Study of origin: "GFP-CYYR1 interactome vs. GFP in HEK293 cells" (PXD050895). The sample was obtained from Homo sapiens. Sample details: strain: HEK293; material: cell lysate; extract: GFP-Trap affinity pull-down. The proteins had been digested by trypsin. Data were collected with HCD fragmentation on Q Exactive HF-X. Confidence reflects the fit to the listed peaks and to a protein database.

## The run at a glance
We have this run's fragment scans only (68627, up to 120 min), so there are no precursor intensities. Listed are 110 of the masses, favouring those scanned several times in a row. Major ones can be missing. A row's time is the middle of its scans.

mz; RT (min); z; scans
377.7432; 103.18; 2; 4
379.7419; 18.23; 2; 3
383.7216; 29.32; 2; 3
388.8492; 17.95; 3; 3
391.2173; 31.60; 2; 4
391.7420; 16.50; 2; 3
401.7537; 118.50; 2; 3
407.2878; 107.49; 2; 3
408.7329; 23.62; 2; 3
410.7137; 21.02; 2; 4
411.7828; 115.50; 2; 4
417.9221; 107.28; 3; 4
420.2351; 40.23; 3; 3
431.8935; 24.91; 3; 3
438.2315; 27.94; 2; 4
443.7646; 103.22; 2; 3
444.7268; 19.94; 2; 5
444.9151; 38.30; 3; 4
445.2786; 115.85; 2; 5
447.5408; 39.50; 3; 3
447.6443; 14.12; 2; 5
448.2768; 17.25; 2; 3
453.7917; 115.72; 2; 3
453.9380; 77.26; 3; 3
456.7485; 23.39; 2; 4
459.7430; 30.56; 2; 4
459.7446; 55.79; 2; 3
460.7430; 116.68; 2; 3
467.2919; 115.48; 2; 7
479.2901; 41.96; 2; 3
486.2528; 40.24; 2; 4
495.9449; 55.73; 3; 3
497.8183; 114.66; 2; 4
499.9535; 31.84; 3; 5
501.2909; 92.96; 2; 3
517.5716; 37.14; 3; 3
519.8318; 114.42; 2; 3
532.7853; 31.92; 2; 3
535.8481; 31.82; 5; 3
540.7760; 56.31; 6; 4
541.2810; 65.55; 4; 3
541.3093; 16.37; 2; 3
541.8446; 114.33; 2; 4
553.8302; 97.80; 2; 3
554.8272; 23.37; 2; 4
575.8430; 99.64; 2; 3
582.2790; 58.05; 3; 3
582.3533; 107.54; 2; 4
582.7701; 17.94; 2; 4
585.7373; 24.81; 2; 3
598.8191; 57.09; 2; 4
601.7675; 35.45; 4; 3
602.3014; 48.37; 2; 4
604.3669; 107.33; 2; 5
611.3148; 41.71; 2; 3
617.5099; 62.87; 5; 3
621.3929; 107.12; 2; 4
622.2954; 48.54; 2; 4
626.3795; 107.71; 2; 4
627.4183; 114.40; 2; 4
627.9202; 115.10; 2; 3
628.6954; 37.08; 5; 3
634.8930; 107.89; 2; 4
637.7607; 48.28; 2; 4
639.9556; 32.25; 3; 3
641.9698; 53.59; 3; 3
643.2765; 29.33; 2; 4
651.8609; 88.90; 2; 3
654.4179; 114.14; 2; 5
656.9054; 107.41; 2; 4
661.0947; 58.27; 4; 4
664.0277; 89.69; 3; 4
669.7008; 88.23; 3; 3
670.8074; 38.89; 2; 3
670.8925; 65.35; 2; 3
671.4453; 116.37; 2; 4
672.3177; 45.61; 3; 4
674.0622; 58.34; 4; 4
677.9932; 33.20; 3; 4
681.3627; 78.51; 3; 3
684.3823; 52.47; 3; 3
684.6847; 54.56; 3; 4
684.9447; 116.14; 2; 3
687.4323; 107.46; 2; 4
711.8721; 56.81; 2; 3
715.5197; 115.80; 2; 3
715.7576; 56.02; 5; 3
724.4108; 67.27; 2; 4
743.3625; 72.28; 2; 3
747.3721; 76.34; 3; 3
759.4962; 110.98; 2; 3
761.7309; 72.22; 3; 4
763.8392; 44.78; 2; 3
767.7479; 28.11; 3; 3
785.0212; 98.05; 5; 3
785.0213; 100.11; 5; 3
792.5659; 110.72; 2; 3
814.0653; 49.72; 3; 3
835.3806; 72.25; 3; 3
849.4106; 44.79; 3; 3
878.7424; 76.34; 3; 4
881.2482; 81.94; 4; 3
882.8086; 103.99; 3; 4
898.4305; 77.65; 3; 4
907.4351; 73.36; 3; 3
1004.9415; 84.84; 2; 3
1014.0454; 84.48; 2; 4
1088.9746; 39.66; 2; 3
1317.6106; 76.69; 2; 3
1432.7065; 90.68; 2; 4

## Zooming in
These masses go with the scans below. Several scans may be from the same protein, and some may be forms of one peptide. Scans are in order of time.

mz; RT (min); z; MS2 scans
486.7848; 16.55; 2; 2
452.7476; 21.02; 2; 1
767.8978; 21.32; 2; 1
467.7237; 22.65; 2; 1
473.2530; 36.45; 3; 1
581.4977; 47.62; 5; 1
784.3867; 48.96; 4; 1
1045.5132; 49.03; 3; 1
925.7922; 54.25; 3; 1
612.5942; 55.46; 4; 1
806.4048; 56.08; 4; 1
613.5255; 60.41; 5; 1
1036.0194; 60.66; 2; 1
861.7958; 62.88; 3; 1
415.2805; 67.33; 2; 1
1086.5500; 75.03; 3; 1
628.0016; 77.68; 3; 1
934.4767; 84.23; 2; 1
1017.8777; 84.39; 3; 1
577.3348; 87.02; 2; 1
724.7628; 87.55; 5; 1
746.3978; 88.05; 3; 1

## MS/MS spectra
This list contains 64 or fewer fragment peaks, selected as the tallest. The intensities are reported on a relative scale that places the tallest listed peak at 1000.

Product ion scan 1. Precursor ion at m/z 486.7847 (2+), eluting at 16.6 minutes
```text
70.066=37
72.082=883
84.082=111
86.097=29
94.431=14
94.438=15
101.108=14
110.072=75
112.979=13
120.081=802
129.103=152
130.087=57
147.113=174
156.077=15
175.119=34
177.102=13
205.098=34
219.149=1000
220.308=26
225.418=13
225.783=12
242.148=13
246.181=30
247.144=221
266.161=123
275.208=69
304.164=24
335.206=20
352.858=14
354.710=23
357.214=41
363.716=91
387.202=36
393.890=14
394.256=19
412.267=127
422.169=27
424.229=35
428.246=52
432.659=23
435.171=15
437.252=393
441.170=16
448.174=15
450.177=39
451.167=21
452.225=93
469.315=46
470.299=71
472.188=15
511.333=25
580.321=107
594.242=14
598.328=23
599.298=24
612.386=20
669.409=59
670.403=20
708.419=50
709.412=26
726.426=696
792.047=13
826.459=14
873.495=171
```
Best match: VFGGTVHKK - very high
From: GMP synthase [glutamine-hydrolyzing] (GMPS, P49915)
Peak identities: 147.113 y1; 275.208 y2; 412.267 y3; 511.333 y4; 612.386 y5; 669.409 y6; 335.206 y6^2; 726.426 y7; 363.716 y7^2; 873.495 y8; 437.252 y8^2; 247.144 b2; 304.164 b3; 826.459 b8; 129.103 y1-H2O; 130.087 y1-NH3; 394.256 y3-H2O; 708.419 y7-H2O; 354.710 y7-H2O^2; 428.246 y8-H2O^2; 219.149 a2; 177.102 int. FG-CO; 205.098 int. FG; 266.161 int. HK; 72.082 imm. V; 84.082 imm. K-NH3; 101.108 imm. K; 110.072 imm. H; 120.081 imm. F

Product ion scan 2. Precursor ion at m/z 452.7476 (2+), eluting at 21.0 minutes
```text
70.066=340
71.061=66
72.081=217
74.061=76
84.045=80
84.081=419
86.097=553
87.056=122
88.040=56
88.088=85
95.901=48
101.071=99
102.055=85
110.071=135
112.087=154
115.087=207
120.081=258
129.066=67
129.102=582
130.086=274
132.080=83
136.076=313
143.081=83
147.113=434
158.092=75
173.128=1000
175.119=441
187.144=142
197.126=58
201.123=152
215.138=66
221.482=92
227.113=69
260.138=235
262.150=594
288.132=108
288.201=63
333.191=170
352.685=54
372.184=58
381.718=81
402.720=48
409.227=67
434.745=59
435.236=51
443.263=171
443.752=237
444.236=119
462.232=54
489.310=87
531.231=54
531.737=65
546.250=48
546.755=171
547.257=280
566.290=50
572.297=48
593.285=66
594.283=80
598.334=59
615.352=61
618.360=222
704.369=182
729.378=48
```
Best match: SLNKEWK - high
From: Arf-GAP with GTPase, ANK repeat and PH domain-containing protein 3 (AGAP3, Q96P47) (or a close relative)
Peak identities: 147.113 y1; 333.191 y2; 462.232 y3; 704.369 y5; 352.685 y5^2; 409.227 y6^2; 201.123 b2; 443.263 b4; 572.297 b5; 129.102 y1-H2O; 130.086 y1-NH3; 173.128 a2; 444.236 precursor-NH3^2; 372.184 int. NKE; 84.045 imm. E-H2O; 84.081 imm. K-NH3; 86.097 imm. L/I; 87.056 imm. N; 102.055 imm. E

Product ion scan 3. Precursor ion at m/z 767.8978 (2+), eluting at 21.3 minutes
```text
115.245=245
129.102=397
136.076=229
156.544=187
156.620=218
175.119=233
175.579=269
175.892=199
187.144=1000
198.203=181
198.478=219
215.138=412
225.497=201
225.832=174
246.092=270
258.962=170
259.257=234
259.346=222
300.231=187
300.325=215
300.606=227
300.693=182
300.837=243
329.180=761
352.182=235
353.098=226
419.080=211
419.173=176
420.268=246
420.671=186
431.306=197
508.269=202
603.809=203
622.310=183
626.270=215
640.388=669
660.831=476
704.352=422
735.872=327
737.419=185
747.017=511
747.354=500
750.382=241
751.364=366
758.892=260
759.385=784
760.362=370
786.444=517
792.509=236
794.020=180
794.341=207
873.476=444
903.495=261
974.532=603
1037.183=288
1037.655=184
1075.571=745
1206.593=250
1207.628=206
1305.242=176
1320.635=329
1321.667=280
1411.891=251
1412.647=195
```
Best match: TLNMTTSPEEKRK - very high
From: GMP synthase [glutamine-hydrolyzing] (GMPS, P49915)
Peak identities: 431.306 y3; 786.444 y6; 873.476 y7; 974.532 y8; 1075.571 y9; 603.809 y10^2; 660.831 y11^2; 215.138 b2; 329.180 b3; 129.102 y1-H2O; 187.144 a2; 758.892 precursor-H2O^2; 759.385 precursor-NH3^2

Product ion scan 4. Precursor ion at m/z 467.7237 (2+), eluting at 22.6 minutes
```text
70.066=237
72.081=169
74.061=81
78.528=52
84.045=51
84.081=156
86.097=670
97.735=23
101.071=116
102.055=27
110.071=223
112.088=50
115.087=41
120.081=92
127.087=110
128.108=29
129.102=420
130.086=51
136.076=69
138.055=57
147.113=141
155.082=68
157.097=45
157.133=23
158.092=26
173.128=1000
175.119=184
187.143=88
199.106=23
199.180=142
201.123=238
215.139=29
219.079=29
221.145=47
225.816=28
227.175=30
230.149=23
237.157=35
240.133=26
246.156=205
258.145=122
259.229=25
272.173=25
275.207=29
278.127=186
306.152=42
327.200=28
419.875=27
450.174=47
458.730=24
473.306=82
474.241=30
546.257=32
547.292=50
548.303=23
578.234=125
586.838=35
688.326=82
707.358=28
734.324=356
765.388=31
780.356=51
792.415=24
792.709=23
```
Best match: TVGVQGDCR - very high
From: GMP synthase [glutamine-hydrolyzing] (GMPS, P49915)
Peak identities: 175.119 y1; 278.127 y2; 450.174 y4; 578.234 y5; 734.324 y7; 201.123 b2; 258.145 b3; 158.092 y1-NH3; 240.133 b3-H2O; 74.061 a1; 173.128 a2; 230.149 a3; 72.081 imm. V; 84.045 imm. Q-NH3; 101.071 imm. Q; 112.088 imm. R-NH3

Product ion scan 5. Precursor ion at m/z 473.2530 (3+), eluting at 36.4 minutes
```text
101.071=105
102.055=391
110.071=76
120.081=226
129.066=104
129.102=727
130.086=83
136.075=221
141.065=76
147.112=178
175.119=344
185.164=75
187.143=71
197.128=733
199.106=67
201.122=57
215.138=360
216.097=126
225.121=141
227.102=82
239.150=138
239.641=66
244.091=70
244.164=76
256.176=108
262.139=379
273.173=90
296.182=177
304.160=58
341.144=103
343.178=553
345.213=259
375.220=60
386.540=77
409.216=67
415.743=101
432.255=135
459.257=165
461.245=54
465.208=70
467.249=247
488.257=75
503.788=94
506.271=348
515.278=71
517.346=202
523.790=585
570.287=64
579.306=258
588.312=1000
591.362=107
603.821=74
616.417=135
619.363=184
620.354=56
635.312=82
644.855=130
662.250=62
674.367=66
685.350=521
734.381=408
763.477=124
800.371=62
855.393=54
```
Best match: ELECIREIKER - very high
From: GMP synthase [glutamine-hydrolyzing] (GMPS, P49915)
Peak identities: 175.119 y1; 304.160 y2; 432.255 y3; 273.173 y4^2; 415.743 y6^2; 523.790 y8^2; 588.312 y9^2; 644.855 y10^2; 515.278 y8-NH3^2; 579.306 y9-H2O^2; 225.121 b2-H2O; 855.393 b7-H2O; 102.055 a1; 215.138 a2; 467.249 precursor-H2O^3

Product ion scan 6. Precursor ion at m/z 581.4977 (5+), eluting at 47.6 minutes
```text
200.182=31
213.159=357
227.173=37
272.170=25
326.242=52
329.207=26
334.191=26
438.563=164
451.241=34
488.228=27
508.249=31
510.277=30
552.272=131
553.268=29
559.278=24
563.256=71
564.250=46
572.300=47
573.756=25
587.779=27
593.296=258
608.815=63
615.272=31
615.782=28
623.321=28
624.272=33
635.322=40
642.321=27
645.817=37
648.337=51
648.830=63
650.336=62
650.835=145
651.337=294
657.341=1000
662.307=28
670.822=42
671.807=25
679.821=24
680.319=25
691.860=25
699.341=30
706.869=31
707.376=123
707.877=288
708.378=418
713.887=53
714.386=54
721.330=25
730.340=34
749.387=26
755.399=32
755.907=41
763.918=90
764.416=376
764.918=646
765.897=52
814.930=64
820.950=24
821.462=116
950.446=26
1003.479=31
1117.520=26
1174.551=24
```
Best match: VINAAHSFYNGTTTLPISDEDRTPRK - high
From: GMP synthase [glutamine-hydrolyzing] (GMPS, P49915)
Peak identities: 329.207 y5^2; 451.241 y7^2; 552.272 y9^2; 608.815 y10^2; 657.341 y11^2; 438.563 y11^3; 713.887 y12^2; 764.416 y13^2; 814.930 y14^2; 213.159 b2; 559.278 b10^2; 1174.551 b11; 587.779 b11^2; 648.337 y11-H2O^2; 648.830 y11-NH3^2; 755.399 y13-H2O^2; 755.907 y13-NH3^2; 679.821 b13-H2O^2; 680.319 b13-NH3^2; 730.340 b14-H2O^2; 714.386 y12^2 iso1; 764.918 y13^2 iso1

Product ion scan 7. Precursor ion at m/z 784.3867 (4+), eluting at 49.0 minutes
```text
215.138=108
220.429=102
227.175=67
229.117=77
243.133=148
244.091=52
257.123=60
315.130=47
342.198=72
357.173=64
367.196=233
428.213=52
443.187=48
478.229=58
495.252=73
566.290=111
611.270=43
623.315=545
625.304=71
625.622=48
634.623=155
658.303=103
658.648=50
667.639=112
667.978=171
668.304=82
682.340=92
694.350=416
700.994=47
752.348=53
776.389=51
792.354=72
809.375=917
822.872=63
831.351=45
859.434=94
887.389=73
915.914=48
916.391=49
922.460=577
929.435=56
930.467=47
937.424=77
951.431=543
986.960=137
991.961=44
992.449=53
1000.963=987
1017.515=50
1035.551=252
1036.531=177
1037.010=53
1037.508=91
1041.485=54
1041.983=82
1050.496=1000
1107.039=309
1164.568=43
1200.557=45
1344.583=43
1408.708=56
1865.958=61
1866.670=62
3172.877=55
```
Best match: LENAGGDLKDGHHHYEGAVVILDAGAQYGK - very high
From: GMP synthase [glutamine-hydrolyzing] (GMPS, P49915)
Peak identities: 367.196 y3; 495.252 y4; 566.290 y5; 623.315 y6; 694.350 y7; 809.375 y8; 922.460 y9; 1035.551 y10; 243.133 b2; 357.173 b3; 428.213 b4; 822.872 b15^2; 887.389 b16^2; 915.914 b17^2; 951.431 b18^2; 634.623 b18^3; 1000.963 b19^2; 667.639 b19^3; 1050.496 b20^2; 1107.039 b21^2; 478.229 y4-NH3; 792.354 y8-NH3; 752.348 b8-H2O; 991.961 b19-H2O^2; 992.449 b19-NH3^2; 1041.485 b20-H2O^2; 1041.983 b20-NH3^2; 215.138 a2; 227.175 int. IL; 229.117 int. DL; 244.091 int. EN; 257.123 int. GAQ; 315.130 int. ENA; 667.978 b19^3 iso1

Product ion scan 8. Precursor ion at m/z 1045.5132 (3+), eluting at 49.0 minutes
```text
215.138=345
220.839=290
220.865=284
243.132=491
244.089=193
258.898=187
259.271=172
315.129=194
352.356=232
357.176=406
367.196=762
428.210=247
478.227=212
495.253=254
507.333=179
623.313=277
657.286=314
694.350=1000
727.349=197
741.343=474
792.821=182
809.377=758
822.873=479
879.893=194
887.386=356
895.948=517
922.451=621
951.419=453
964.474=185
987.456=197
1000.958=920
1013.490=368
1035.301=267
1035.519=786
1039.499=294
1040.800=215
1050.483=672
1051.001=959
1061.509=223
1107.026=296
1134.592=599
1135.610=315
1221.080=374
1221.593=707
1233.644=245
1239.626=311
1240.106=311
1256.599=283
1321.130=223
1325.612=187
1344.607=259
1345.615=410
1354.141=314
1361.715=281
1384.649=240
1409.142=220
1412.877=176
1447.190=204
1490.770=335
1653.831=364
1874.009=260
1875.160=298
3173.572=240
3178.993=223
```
Same neutral mass as scan 7, at another charge and at about the same time. The peaks in common include that scan's b20^2, b21^2, y3, y4, y6, y7, y8 and y9.
Best match: LENAGGDLKDGHHHYEGAVVILDAGAQYGK - very high
From: GMP synthase [glutamine-hydrolyzing] (GMPS, P49915)
Peak identities: 367.196 y3; 495.253 y4; 623.313 y6; 694.350 y7; 809.377 y8; 922.451 y9; 1035.519 y10; 1134.592 y11; 1361.715 y14; 1490.770 y15; 1653.831 y16; 895.948 y17^2; 964.474 y18^2; 1061.509 y20^2; 1239.626 y23^2; 1354.141 y26^2; 243.132 b2; 357.176 b3; 428.210 b4; 657.286 b7; 1013.490 b10; 1344.607 b13; 741.343 b14^2; 822.873 b15^2; 887.386 b16^2; 951.419 b18^2; 1000.958 b19^2; 1050.483 b20^2; 1107.026 b21^2; 1221.080 b23^2; 1256.599 b24^2; 1384.649 b27^2; 478.227 y4-NH3; 1345.615 y26-NH3^2; 215.138 a2; 1039.499 precursor-H2O^3; 244.089 int. EN; 315.129 int. ENA

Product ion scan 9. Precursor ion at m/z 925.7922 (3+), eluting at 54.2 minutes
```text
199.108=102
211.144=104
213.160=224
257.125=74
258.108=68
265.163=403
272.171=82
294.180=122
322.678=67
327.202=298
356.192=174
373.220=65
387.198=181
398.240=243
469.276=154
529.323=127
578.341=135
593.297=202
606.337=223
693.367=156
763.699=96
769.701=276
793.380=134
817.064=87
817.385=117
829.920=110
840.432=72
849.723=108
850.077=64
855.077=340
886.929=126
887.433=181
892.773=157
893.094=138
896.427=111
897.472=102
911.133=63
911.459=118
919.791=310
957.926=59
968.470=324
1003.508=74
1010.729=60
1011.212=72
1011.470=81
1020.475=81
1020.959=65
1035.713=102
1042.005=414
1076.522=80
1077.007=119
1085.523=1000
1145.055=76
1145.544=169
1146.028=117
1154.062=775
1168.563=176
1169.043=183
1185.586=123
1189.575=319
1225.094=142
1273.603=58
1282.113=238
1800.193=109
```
Compared with scan 6, the neutral mass is about 128.10 Da lighter. Recurring here: scan 6's b2. Moved by the same mass, divided by the ion's charge: scan 6's y5^2 to 265.163 (y4^2 here), y7^2 to 387.198 (y6^2 here), y11^2 to 593.297 (y10^2 here).
Best match: VINAAHSFYNGTTTLPISDEDRTPR - very high
From: GMP synthase [glutamine-hydrolyzing] (GMPS, P49915)
Peak identities: 272.171 y2; 373.220 y3; 529.323 y4; 265.163 y4^2; 322.678 y5^2; 387.198 y6^2; 1185.586 y10; 593.297 y10^2; 829.920 y15^2; 968.470 y17^2; 1042.005 y18^2; 1085.523 y19^2; 1154.062 y20^2; 1189.575 y21^2; 1225.094 y22^2; 817.064 y22^3; 1282.113 y23^2; 855.077 y23^3; 892.773 y24^3; 213.160 b2; 327.202 b3; 398.240 b4; 469.276 b5; 606.337 b6; 693.367 b7; 840.432 b8; 1003.508 b9; 356.192 y3-NH3; 1168.563 y10-NH3; 1076.522 y19-H2O^2; 1077.007 y19-NH3^2; 1145.055 y20-H2O^2; 1145.544 y20-NH3^2; 1273.603 y23-NH3^2; 578.341 a6; 919.791 precursor-H2O^3; 199.108 int. TP; 211.144 int. LP; 257.125 int. NAA

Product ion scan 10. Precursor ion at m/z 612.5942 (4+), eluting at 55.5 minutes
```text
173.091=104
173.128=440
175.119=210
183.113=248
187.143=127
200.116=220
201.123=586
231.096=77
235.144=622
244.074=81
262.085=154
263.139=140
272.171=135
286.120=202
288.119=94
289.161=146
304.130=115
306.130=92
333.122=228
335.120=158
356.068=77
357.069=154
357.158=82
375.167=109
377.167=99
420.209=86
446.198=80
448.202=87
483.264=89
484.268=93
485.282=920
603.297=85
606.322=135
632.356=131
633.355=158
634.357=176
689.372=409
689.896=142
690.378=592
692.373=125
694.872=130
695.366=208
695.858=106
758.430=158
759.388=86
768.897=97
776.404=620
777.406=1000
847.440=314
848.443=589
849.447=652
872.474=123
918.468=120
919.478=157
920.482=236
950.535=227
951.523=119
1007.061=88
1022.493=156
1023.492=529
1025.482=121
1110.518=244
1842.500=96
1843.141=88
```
Best match: YVATLGVEVHPLVFHTNRGPIK - high
From: GTP-binding nuclear protein Ran (RAN, P62826)
Peak identities: 758.430 y13^2; 872.474 y15^2; 950.535 y17^2; 1007.061 y18^2; 263.139 b2; 689.896 b13^2; 235.144 a2

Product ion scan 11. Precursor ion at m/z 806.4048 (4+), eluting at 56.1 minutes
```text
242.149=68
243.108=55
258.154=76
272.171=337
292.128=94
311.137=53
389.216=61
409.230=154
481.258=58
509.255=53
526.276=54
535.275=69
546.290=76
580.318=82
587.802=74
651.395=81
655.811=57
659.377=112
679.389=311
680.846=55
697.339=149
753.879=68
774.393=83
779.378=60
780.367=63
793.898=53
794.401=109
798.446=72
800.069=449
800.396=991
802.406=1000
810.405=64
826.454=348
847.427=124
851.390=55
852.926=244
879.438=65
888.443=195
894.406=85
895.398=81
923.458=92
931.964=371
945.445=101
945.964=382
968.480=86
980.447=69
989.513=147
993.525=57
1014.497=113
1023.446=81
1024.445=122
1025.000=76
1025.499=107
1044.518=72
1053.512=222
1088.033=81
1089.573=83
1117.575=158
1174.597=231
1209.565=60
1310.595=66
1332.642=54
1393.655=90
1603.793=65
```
Best match: not identified

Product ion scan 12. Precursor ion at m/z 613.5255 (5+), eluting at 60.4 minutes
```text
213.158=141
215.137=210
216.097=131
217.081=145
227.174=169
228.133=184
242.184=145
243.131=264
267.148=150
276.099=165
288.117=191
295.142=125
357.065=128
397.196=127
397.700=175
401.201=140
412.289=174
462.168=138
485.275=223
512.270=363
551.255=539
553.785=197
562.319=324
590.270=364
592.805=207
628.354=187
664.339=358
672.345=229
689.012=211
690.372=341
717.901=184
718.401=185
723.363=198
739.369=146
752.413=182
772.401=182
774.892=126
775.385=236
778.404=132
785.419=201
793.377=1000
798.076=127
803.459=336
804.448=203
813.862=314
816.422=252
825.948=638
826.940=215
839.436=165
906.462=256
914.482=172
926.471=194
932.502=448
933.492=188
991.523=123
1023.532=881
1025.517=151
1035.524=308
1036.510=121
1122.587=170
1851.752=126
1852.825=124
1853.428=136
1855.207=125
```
Best match: ISQM(+15.99)PVILTPLHFDRDPLQKQPSCQR - low
From: GMP synthase [glutamine-hydrolyzing] (GMPS, P49915), if the peptide is right
Peak identities: 590.270 y5; 592.805 y10^2; 689.012 y17^3; 798.076 y20^3; 672.345 b6; 785.419 b7
Probable second peptide in the scan: GMSEALKVPSSTVEYLK (3+, m/z 613.66): 276.099 b3; 752.413 y6; 816.422 b8; 926.471 y8; 1023.532 y9

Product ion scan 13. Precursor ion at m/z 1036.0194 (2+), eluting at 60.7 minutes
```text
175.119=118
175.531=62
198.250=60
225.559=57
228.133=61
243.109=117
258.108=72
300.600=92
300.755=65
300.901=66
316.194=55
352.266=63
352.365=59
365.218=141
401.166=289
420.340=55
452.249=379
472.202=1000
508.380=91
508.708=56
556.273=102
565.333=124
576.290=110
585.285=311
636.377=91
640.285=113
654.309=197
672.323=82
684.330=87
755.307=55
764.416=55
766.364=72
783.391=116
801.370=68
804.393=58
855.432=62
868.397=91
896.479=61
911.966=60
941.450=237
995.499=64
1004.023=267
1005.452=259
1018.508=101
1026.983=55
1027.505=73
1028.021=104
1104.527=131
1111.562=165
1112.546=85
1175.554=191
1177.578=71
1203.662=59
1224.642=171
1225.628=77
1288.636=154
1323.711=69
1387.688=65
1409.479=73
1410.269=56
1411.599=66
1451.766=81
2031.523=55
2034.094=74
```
Best match: ALNQEQVIAVHIDNGFM(+15.99)R - very high
From: GMP synthase [glutamine-hydrolyzing] (GMPS, P49915)
Peak identities: 175.119 y1; 640.285 y5; 755.307 y6; 868.397 y7; 1005.452 y8; 1104.527 y9; 1175.554 y10; 1288.636 y11; 1387.688 y12; 556.273 b5; 684.330 b6; 783.391 b7; 896.479 b8; 1203.662 b11; 576.290 y5-CH4SO; 804.393 y7-CH4SO; 941.450 y8-CH4SO; 1111.562 y10-CH4SO; 1224.642 y11-CH4SO; 1323.711 y12-CH4SO; 1451.766 y13-CH4SO; 766.364 b7-NH3; 1004.023 precursor-CH4SO^2; 1027.505 precursor-NH3^2

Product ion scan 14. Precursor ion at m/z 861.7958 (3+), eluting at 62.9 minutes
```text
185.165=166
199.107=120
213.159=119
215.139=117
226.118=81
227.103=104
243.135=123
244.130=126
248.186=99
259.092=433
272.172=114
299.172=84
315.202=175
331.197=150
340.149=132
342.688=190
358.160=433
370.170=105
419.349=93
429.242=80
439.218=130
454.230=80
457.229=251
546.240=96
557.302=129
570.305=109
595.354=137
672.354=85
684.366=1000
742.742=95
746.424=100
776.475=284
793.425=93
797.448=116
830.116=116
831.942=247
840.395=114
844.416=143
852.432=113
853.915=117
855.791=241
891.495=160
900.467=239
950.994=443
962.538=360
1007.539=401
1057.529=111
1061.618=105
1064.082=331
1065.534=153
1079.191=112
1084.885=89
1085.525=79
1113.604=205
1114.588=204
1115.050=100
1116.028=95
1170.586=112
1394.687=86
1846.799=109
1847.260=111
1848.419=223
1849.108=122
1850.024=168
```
Best match: EEVVLLTHGDSVDKVADGFKVVAR - very high
From: GMP synthase [glutamine-hydrolyzing] (GMPS, P49915)
Peak identities: 776.475 y7; 891.495 y8; 962.538 y9; 1061.618 y10; 595.354 y11^2; 831.942 y16^2; 900.467 y17^2; 950.994 y18^2; 1007.539 y19^2; 1064.082 y20^2; 1113.604 y21^2; 742.742 y21^3; 259.092 b2; 358.160 b3; 457.229 b4; 570.305 b5; 1394.687 b13; 340.149 b3-H2O; 439.218 b4-H2O; 855.791 precursor-H2O^3; 185.165 int. VL-CO; 213.159 int. VL; 215.139 int. LT; 244.130 int. DK

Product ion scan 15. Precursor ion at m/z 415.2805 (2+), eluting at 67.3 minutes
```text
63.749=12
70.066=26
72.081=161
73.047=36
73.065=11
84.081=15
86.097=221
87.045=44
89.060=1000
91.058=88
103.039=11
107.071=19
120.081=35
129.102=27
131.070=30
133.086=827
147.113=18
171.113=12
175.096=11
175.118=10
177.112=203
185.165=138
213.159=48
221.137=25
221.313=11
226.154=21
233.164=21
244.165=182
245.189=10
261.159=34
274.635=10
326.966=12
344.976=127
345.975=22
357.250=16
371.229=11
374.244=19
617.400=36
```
Best match: VLFLIPK - very high
From: Serine/threonine-protein kinase 26 (STK26, Q9P289) (or a close relative)
Peak identities: 147.113 y1; 244.165 y2; 357.250 y3; 617.400 y5; 213.159 b2; 129.102 y1-H2O; 226.154 y2-H2O; 185.165 a2; 374.244 int. LFL; 70.066 imm. P; 72.081 imm. V; 84.081 imm. K-NH3; 86.097 imm. L/I; 120.081 imm. F

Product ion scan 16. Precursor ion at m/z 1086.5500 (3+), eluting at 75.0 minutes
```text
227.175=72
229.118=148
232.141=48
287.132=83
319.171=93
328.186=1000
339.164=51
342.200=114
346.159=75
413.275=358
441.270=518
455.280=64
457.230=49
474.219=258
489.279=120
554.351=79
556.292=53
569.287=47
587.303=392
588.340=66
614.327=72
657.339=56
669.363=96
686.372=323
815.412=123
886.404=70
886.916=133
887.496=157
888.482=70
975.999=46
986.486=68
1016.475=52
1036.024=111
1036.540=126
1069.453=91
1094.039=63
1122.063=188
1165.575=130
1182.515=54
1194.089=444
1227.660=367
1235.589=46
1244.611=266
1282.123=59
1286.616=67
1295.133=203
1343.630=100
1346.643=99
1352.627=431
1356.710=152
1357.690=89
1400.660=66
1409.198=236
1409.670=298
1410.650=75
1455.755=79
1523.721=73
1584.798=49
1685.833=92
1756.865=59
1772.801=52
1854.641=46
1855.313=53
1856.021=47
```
Best match: IVDIIDTTGSGDVNTATEVEPKDGEIVGLSGR - very high
From: Tripeptidyl-peptidase 2 (TPP2, P29144)
Peak identities: 232.141 y2; 319.171 y3; 489.279 y5; 588.340 y6; 887.496 y9; 1227.660 y12; 614.327 y12^2; 1356.710 y13; 1455.755 y14; 1584.798 y15; 986.486 y19^2; 1036.024 y20^2; 1122.063 y22^2; 1165.575 y23^2; 1194.089 y24^2; 1244.611 y25^2; 1295.133 y26^2; 1352.627 y27^2; 1409.198 y28^2; 328.186 b3; 441.270 b4; 554.351 b5; 1235.589 y25-H2O^2; 1286.616 y26-NH3^2; 1343.630 y27-H2O^2; 1400.660 y28-NH3^2; 413.275 a4; 227.175 int. II; 229.118 int. DI; 287.132 int. NTA; 342.200 int. DII; 457.230 int. DIID

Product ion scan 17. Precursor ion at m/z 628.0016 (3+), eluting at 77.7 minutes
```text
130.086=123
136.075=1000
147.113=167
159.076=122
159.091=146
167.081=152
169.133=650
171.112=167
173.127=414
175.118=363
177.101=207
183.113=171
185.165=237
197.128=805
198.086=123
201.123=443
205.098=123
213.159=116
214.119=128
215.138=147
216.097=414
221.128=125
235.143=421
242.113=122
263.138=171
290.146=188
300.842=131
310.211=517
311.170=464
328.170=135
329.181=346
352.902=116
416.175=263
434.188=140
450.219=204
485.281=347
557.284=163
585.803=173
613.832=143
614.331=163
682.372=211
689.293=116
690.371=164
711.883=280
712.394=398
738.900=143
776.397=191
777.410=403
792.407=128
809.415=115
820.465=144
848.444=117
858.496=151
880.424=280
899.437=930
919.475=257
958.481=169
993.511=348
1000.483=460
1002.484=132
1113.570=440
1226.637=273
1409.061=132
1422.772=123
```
Best match: ISQMPVILTPLHFDRD - very high
From: GMP synthase [glutamine-hydrolyzing] (GMPS, P49915)
Peak identities: 290.146 y2; 689.293 y5; 899.437 y7; 450.219 y7^2; 1000.483 y8; 1113.570 y9; 1226.637 y10; 613.832 y10^2; 1422.772 y12; 711.883 y12^2; 777.410 y13^2; 201.123 b2; 329.181 b3; 557.284 b5; 183.113 b2-H2O; 311.170 b3-H2O; 173.127 a2; 310.211 int. PVI; 328.170 int. MPV; 614.331 y10^2 iso1

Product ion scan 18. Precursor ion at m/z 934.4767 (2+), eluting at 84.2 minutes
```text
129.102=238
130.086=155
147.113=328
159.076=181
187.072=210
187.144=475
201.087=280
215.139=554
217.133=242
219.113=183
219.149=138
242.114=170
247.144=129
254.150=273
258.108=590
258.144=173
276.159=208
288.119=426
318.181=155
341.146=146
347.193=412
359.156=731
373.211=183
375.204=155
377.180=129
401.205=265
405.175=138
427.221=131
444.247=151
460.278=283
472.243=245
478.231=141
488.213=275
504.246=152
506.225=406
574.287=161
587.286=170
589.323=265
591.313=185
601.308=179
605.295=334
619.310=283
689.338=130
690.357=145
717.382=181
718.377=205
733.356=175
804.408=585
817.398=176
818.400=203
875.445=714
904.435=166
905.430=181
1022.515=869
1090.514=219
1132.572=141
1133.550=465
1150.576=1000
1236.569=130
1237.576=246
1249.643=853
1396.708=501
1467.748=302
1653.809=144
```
Best match: ITGEAFVQFASQELAEK - very high
From: Heterogeneous nuclear ribonucleoprotein F (HNRNPF, P52597)
Peak identities: 147.113 y1; 276.159 y2; 347.193 y3; 460.278 y4; 589.323 y5; 717.382 y6; 804.408 y7; 875.445 y8; 1022.515 y9; 1150.576 y10; 1249.643 y11; 1396.708 y12; 1467.748 y13; 1653.809 y15; 215.139 b2; 401.205 b4; 472.243 b5; 619.310 b6; 718.377 b7; 129.102 y1-H2O; 130.086 y1-NH3; 258.144 y2-H2O; 1132.572 y10-H2O; 690.357 y12-NH3^2; 818.400 y15-H2O^2; 254.150 b3-H2O; 601.308 b6-H2O; 1133.550 b11-H2O; 187.144 a2; 373.211 a4; 444.247 a5; 591.313 a6; 159.076 int. TG; 187.072 int. GE; 201.087 int. EA; 219.113 int. AF; 219.149 int. FV-CO; 247.144 int. FV; 258.108 int. QE; 288.119 int. TGE; 318.181 int. AFV; 359.156 int. TGEA; 375.204 int. FVQ; 405.175 int. GEAF

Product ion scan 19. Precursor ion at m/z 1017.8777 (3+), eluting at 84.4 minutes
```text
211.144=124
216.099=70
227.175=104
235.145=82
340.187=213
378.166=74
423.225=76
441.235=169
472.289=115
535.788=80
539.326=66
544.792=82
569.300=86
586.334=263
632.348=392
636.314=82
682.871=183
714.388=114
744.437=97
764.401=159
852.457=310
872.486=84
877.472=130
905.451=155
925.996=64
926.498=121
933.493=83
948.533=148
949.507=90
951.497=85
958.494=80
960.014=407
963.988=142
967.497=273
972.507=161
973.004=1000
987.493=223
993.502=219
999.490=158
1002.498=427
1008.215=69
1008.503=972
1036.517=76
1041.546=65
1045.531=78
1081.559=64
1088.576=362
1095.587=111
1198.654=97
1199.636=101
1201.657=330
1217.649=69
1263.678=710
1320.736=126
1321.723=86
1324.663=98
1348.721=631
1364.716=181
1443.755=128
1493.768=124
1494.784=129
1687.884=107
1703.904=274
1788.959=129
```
Best match: VRELFVQSEIFPLETPAFAIKEQGFR - very high
From: GMP synthase [glutamine-hydrolyzing] (GMPS, P49915)
Peak identities: 636.314 y5; 764.401 y6; 877.472 y7; 948.533 y8; 1095.587 y9; 1263.678 y11; 632.348 y11^2; 1364.716 y12; 682.871 y12^2; 1493.768 y13; 1703.904 y15; 852.457 y15^2; 925.996 y16^2; 744.437 b6; 872.486 b7; 1088.576 b9; 544.792 b9^2; 1201.657 b10; 1348.721 b11; 1687.884 b14; 1788.959 b15; 1081.559 y19-H2O^2; 535.788 b9-H2O^2; 714.388 b12-H2O^2; 211.144 int. PL; 216.099 int. QS; 340.187 int. PLE; 441.235 int. PLET; 926.498 y16^2 iso1

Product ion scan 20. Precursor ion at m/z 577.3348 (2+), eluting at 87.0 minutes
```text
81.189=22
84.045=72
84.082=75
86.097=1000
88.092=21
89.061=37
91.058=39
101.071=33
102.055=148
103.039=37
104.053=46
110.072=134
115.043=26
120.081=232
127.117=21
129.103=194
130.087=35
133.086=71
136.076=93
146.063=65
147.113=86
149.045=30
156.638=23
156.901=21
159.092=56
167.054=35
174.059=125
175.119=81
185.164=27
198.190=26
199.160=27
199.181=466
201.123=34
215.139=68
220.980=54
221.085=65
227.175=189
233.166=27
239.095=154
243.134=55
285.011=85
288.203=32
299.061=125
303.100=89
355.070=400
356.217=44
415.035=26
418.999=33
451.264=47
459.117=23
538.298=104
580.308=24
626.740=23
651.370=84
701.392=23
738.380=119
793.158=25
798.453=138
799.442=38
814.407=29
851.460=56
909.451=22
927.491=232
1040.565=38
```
Best match: LLEFLSYRI - very high
From: WD repeat and SOCS box-containing protein 1 (WSB1, Q9Y6I7)
Peak identities: 288.203 y2; 451.264 y3; 538.298 y4; 651.370 y5; 798.453 y6; 927.491 y7; 1040.565 y8; 227.175 b2; 356.217 b3; 199.181 a2; 201.123 int. LS; 215.139 int. LE-CO; 243.134 int. LE; 84.045 imm. E-H2O; 86.097 imm. L/I; 102.055 imm. E; 120.081 imm. F; 136.076 imm. Y

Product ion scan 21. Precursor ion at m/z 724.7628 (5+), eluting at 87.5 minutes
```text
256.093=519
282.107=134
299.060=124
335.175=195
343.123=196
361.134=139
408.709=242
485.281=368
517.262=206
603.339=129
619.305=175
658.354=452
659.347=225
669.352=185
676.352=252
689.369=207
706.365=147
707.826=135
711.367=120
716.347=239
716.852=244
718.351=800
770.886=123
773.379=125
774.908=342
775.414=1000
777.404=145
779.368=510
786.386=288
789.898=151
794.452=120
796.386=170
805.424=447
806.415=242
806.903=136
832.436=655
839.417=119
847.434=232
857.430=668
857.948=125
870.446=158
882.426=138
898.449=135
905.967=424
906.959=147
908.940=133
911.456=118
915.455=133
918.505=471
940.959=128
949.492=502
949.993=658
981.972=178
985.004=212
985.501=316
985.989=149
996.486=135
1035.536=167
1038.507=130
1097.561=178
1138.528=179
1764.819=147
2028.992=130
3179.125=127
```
Best match: IRFHDFLGDSWGILFSHPRDFTPVCTTELGR - high
From: Peroxiredoxin-6 (PRDX6, P30041)
Peak identities: 676.352 y6; 779.368 y7; 796.386 y14^2; 981.972 y17^2; 1038.507 y18^2; 669.352 b5; 335.175 b5^2; 408.709 b6^2; 716.347 b12^2; 2028.992 b17; 882.426 b22^3; 658.354 y6-H2O; 659.347 y6-NH3; 707.826 b12-NH3^2; 716.852 b12^2 iso1

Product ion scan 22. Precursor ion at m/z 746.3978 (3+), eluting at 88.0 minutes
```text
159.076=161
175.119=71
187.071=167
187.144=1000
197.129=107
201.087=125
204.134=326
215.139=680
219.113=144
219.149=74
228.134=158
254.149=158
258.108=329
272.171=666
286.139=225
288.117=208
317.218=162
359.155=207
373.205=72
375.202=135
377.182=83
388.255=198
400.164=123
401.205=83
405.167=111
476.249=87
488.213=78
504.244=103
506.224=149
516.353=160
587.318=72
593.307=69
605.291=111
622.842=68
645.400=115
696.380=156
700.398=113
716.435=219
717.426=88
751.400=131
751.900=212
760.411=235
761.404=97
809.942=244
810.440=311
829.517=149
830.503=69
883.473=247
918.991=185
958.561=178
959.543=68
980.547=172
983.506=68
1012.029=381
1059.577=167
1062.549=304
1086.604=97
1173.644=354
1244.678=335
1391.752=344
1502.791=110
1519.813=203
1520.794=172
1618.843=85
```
Against scan 18, the neutral mass is about 369.23 Da heavier. Recurring here: scan 18's b2 and b4. Shifted by that mass: scan 18's y1 to 516.353 (y5 here), y2 to 645.400 (y6 here), y3 to 716.435 (y7 here), y4 to 829.517 (y8 here), y5 to 958.561 (y9 here).
Best match: ITGEAFVQFASQELAEKALGK - very high
From: Heterogeneous nuclear ribonucleoprotein F (HNRNPF, P52597)
Peak identities: 204.134 y2; 317.218 y3; 388.255 y4; 516.353 y5; 645.400 y6; 716.435 y7; 829.517 y8; 958.561 y9; 1086.604 y10; 1173.644 y11; 587.318 y11^2; 1244.678 y12; 622.842 y12^2; 1391.752 y13; 696.380 y13^2; 1519.813 y14; 760.411 y14^2; 809.942 y15^2; 883.473 y16^2; 918.991 y17^2; 983.506 y18^2; 1012.029 y19^2; 1062.549 y20^2; 215.139 b2; 401.205 b4; 1502.791 y14-NH3; 751.400 y14-H2O^2; 751.900 y14-NH3^2; 197.129 b2-H2O; 254.149 b3-H2O; 187.144 a2; 373.205 a4; 159.076 int. TG; 187.071 int. GE; 201.087 int. EA; 219.113 int. AF; 228.134 int. VQ; 258.108 int. QE; 288.117 int. TGE; 359.155 int. TGEA; 375.202 int. FVQ; 810.440 y15^2 iso1

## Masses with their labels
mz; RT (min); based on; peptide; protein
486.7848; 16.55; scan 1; VFGGTVHKK; GMPS
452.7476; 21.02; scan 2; SLNKEWK; AGAP3 (or a close relative)
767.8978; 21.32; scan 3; TLNMTTSPEEKRK; GMPS
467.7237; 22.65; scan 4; TVGVQGDCR; GMPS
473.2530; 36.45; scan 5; ELECIREIKER; GMPS
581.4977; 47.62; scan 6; VINAAHSFYNGTTTLPISDEDRTPRK; GMPS
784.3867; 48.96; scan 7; LENAGGDLKDGHHHYEGAVVILDAGAQYGK; GMPS
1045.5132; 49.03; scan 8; LENAGGDLKDGHHHYEGAVVILDAGAQYGK; GMPS
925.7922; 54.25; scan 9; VINAAHSFYNGTTTLPISDEDRTPR; GMPS
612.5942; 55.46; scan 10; YVATLGVEVHPLVFHTNRGPIK; RAN
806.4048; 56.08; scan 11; unknown; -
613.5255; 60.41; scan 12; ISQM(+15.99)PVILTPLHFDRDPLQKQPSCQR (uncertain); GMPS, if the peptide is right
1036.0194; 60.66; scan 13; ALNQEQVIAVHIDNGFM(+15.99)R; GMPS
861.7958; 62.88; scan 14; EEVVLLTHGDSVDKVADGFKVVAR; GMPS
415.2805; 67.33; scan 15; VLFLIPK; STK26 (or a close relative)
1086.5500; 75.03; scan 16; IVDIIDTTGSGDVNTATEVEPKDGEIVGLSGR; TPP2
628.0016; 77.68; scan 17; ISQMPVILTPLHFDRD; GMPS
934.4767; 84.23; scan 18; ITGEAFVQFASQELAEK; HNRNPF
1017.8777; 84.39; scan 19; VRELFVQSEIFPLETPAFAIKEQGFR; GMPS
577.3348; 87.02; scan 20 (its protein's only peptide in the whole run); LLEFLSYRI; WSB1 (rests on one peptide)
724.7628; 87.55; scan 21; IRFHDFLGDSWGILFSHPRDFTPVCTTELGR; PRDX6
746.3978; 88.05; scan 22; ITGEAFVQFASQELAEKALGK; HNRNPF

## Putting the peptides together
- Scans 1, 3, 4, 5, 6, 7, 8, 9, 13, 14, 17 and 19: 11 peptides of GMP synthase [glutamine-hydrolyzing] (GMPS, P49915). These scans cover residues 10-39, 45-70, 113-121, 146-169, 223-233, 259-276, 296-321, 326-338, 516-524 and 608-623 of its 693 residues. Scan 12 may belong here too.
- Scans 18 and 22: 2 peptides of Heterogeneous nuclear ribonucleoprotein F (HNRNPF, P52597). These scans cover residues 151-171 of its 415 residues.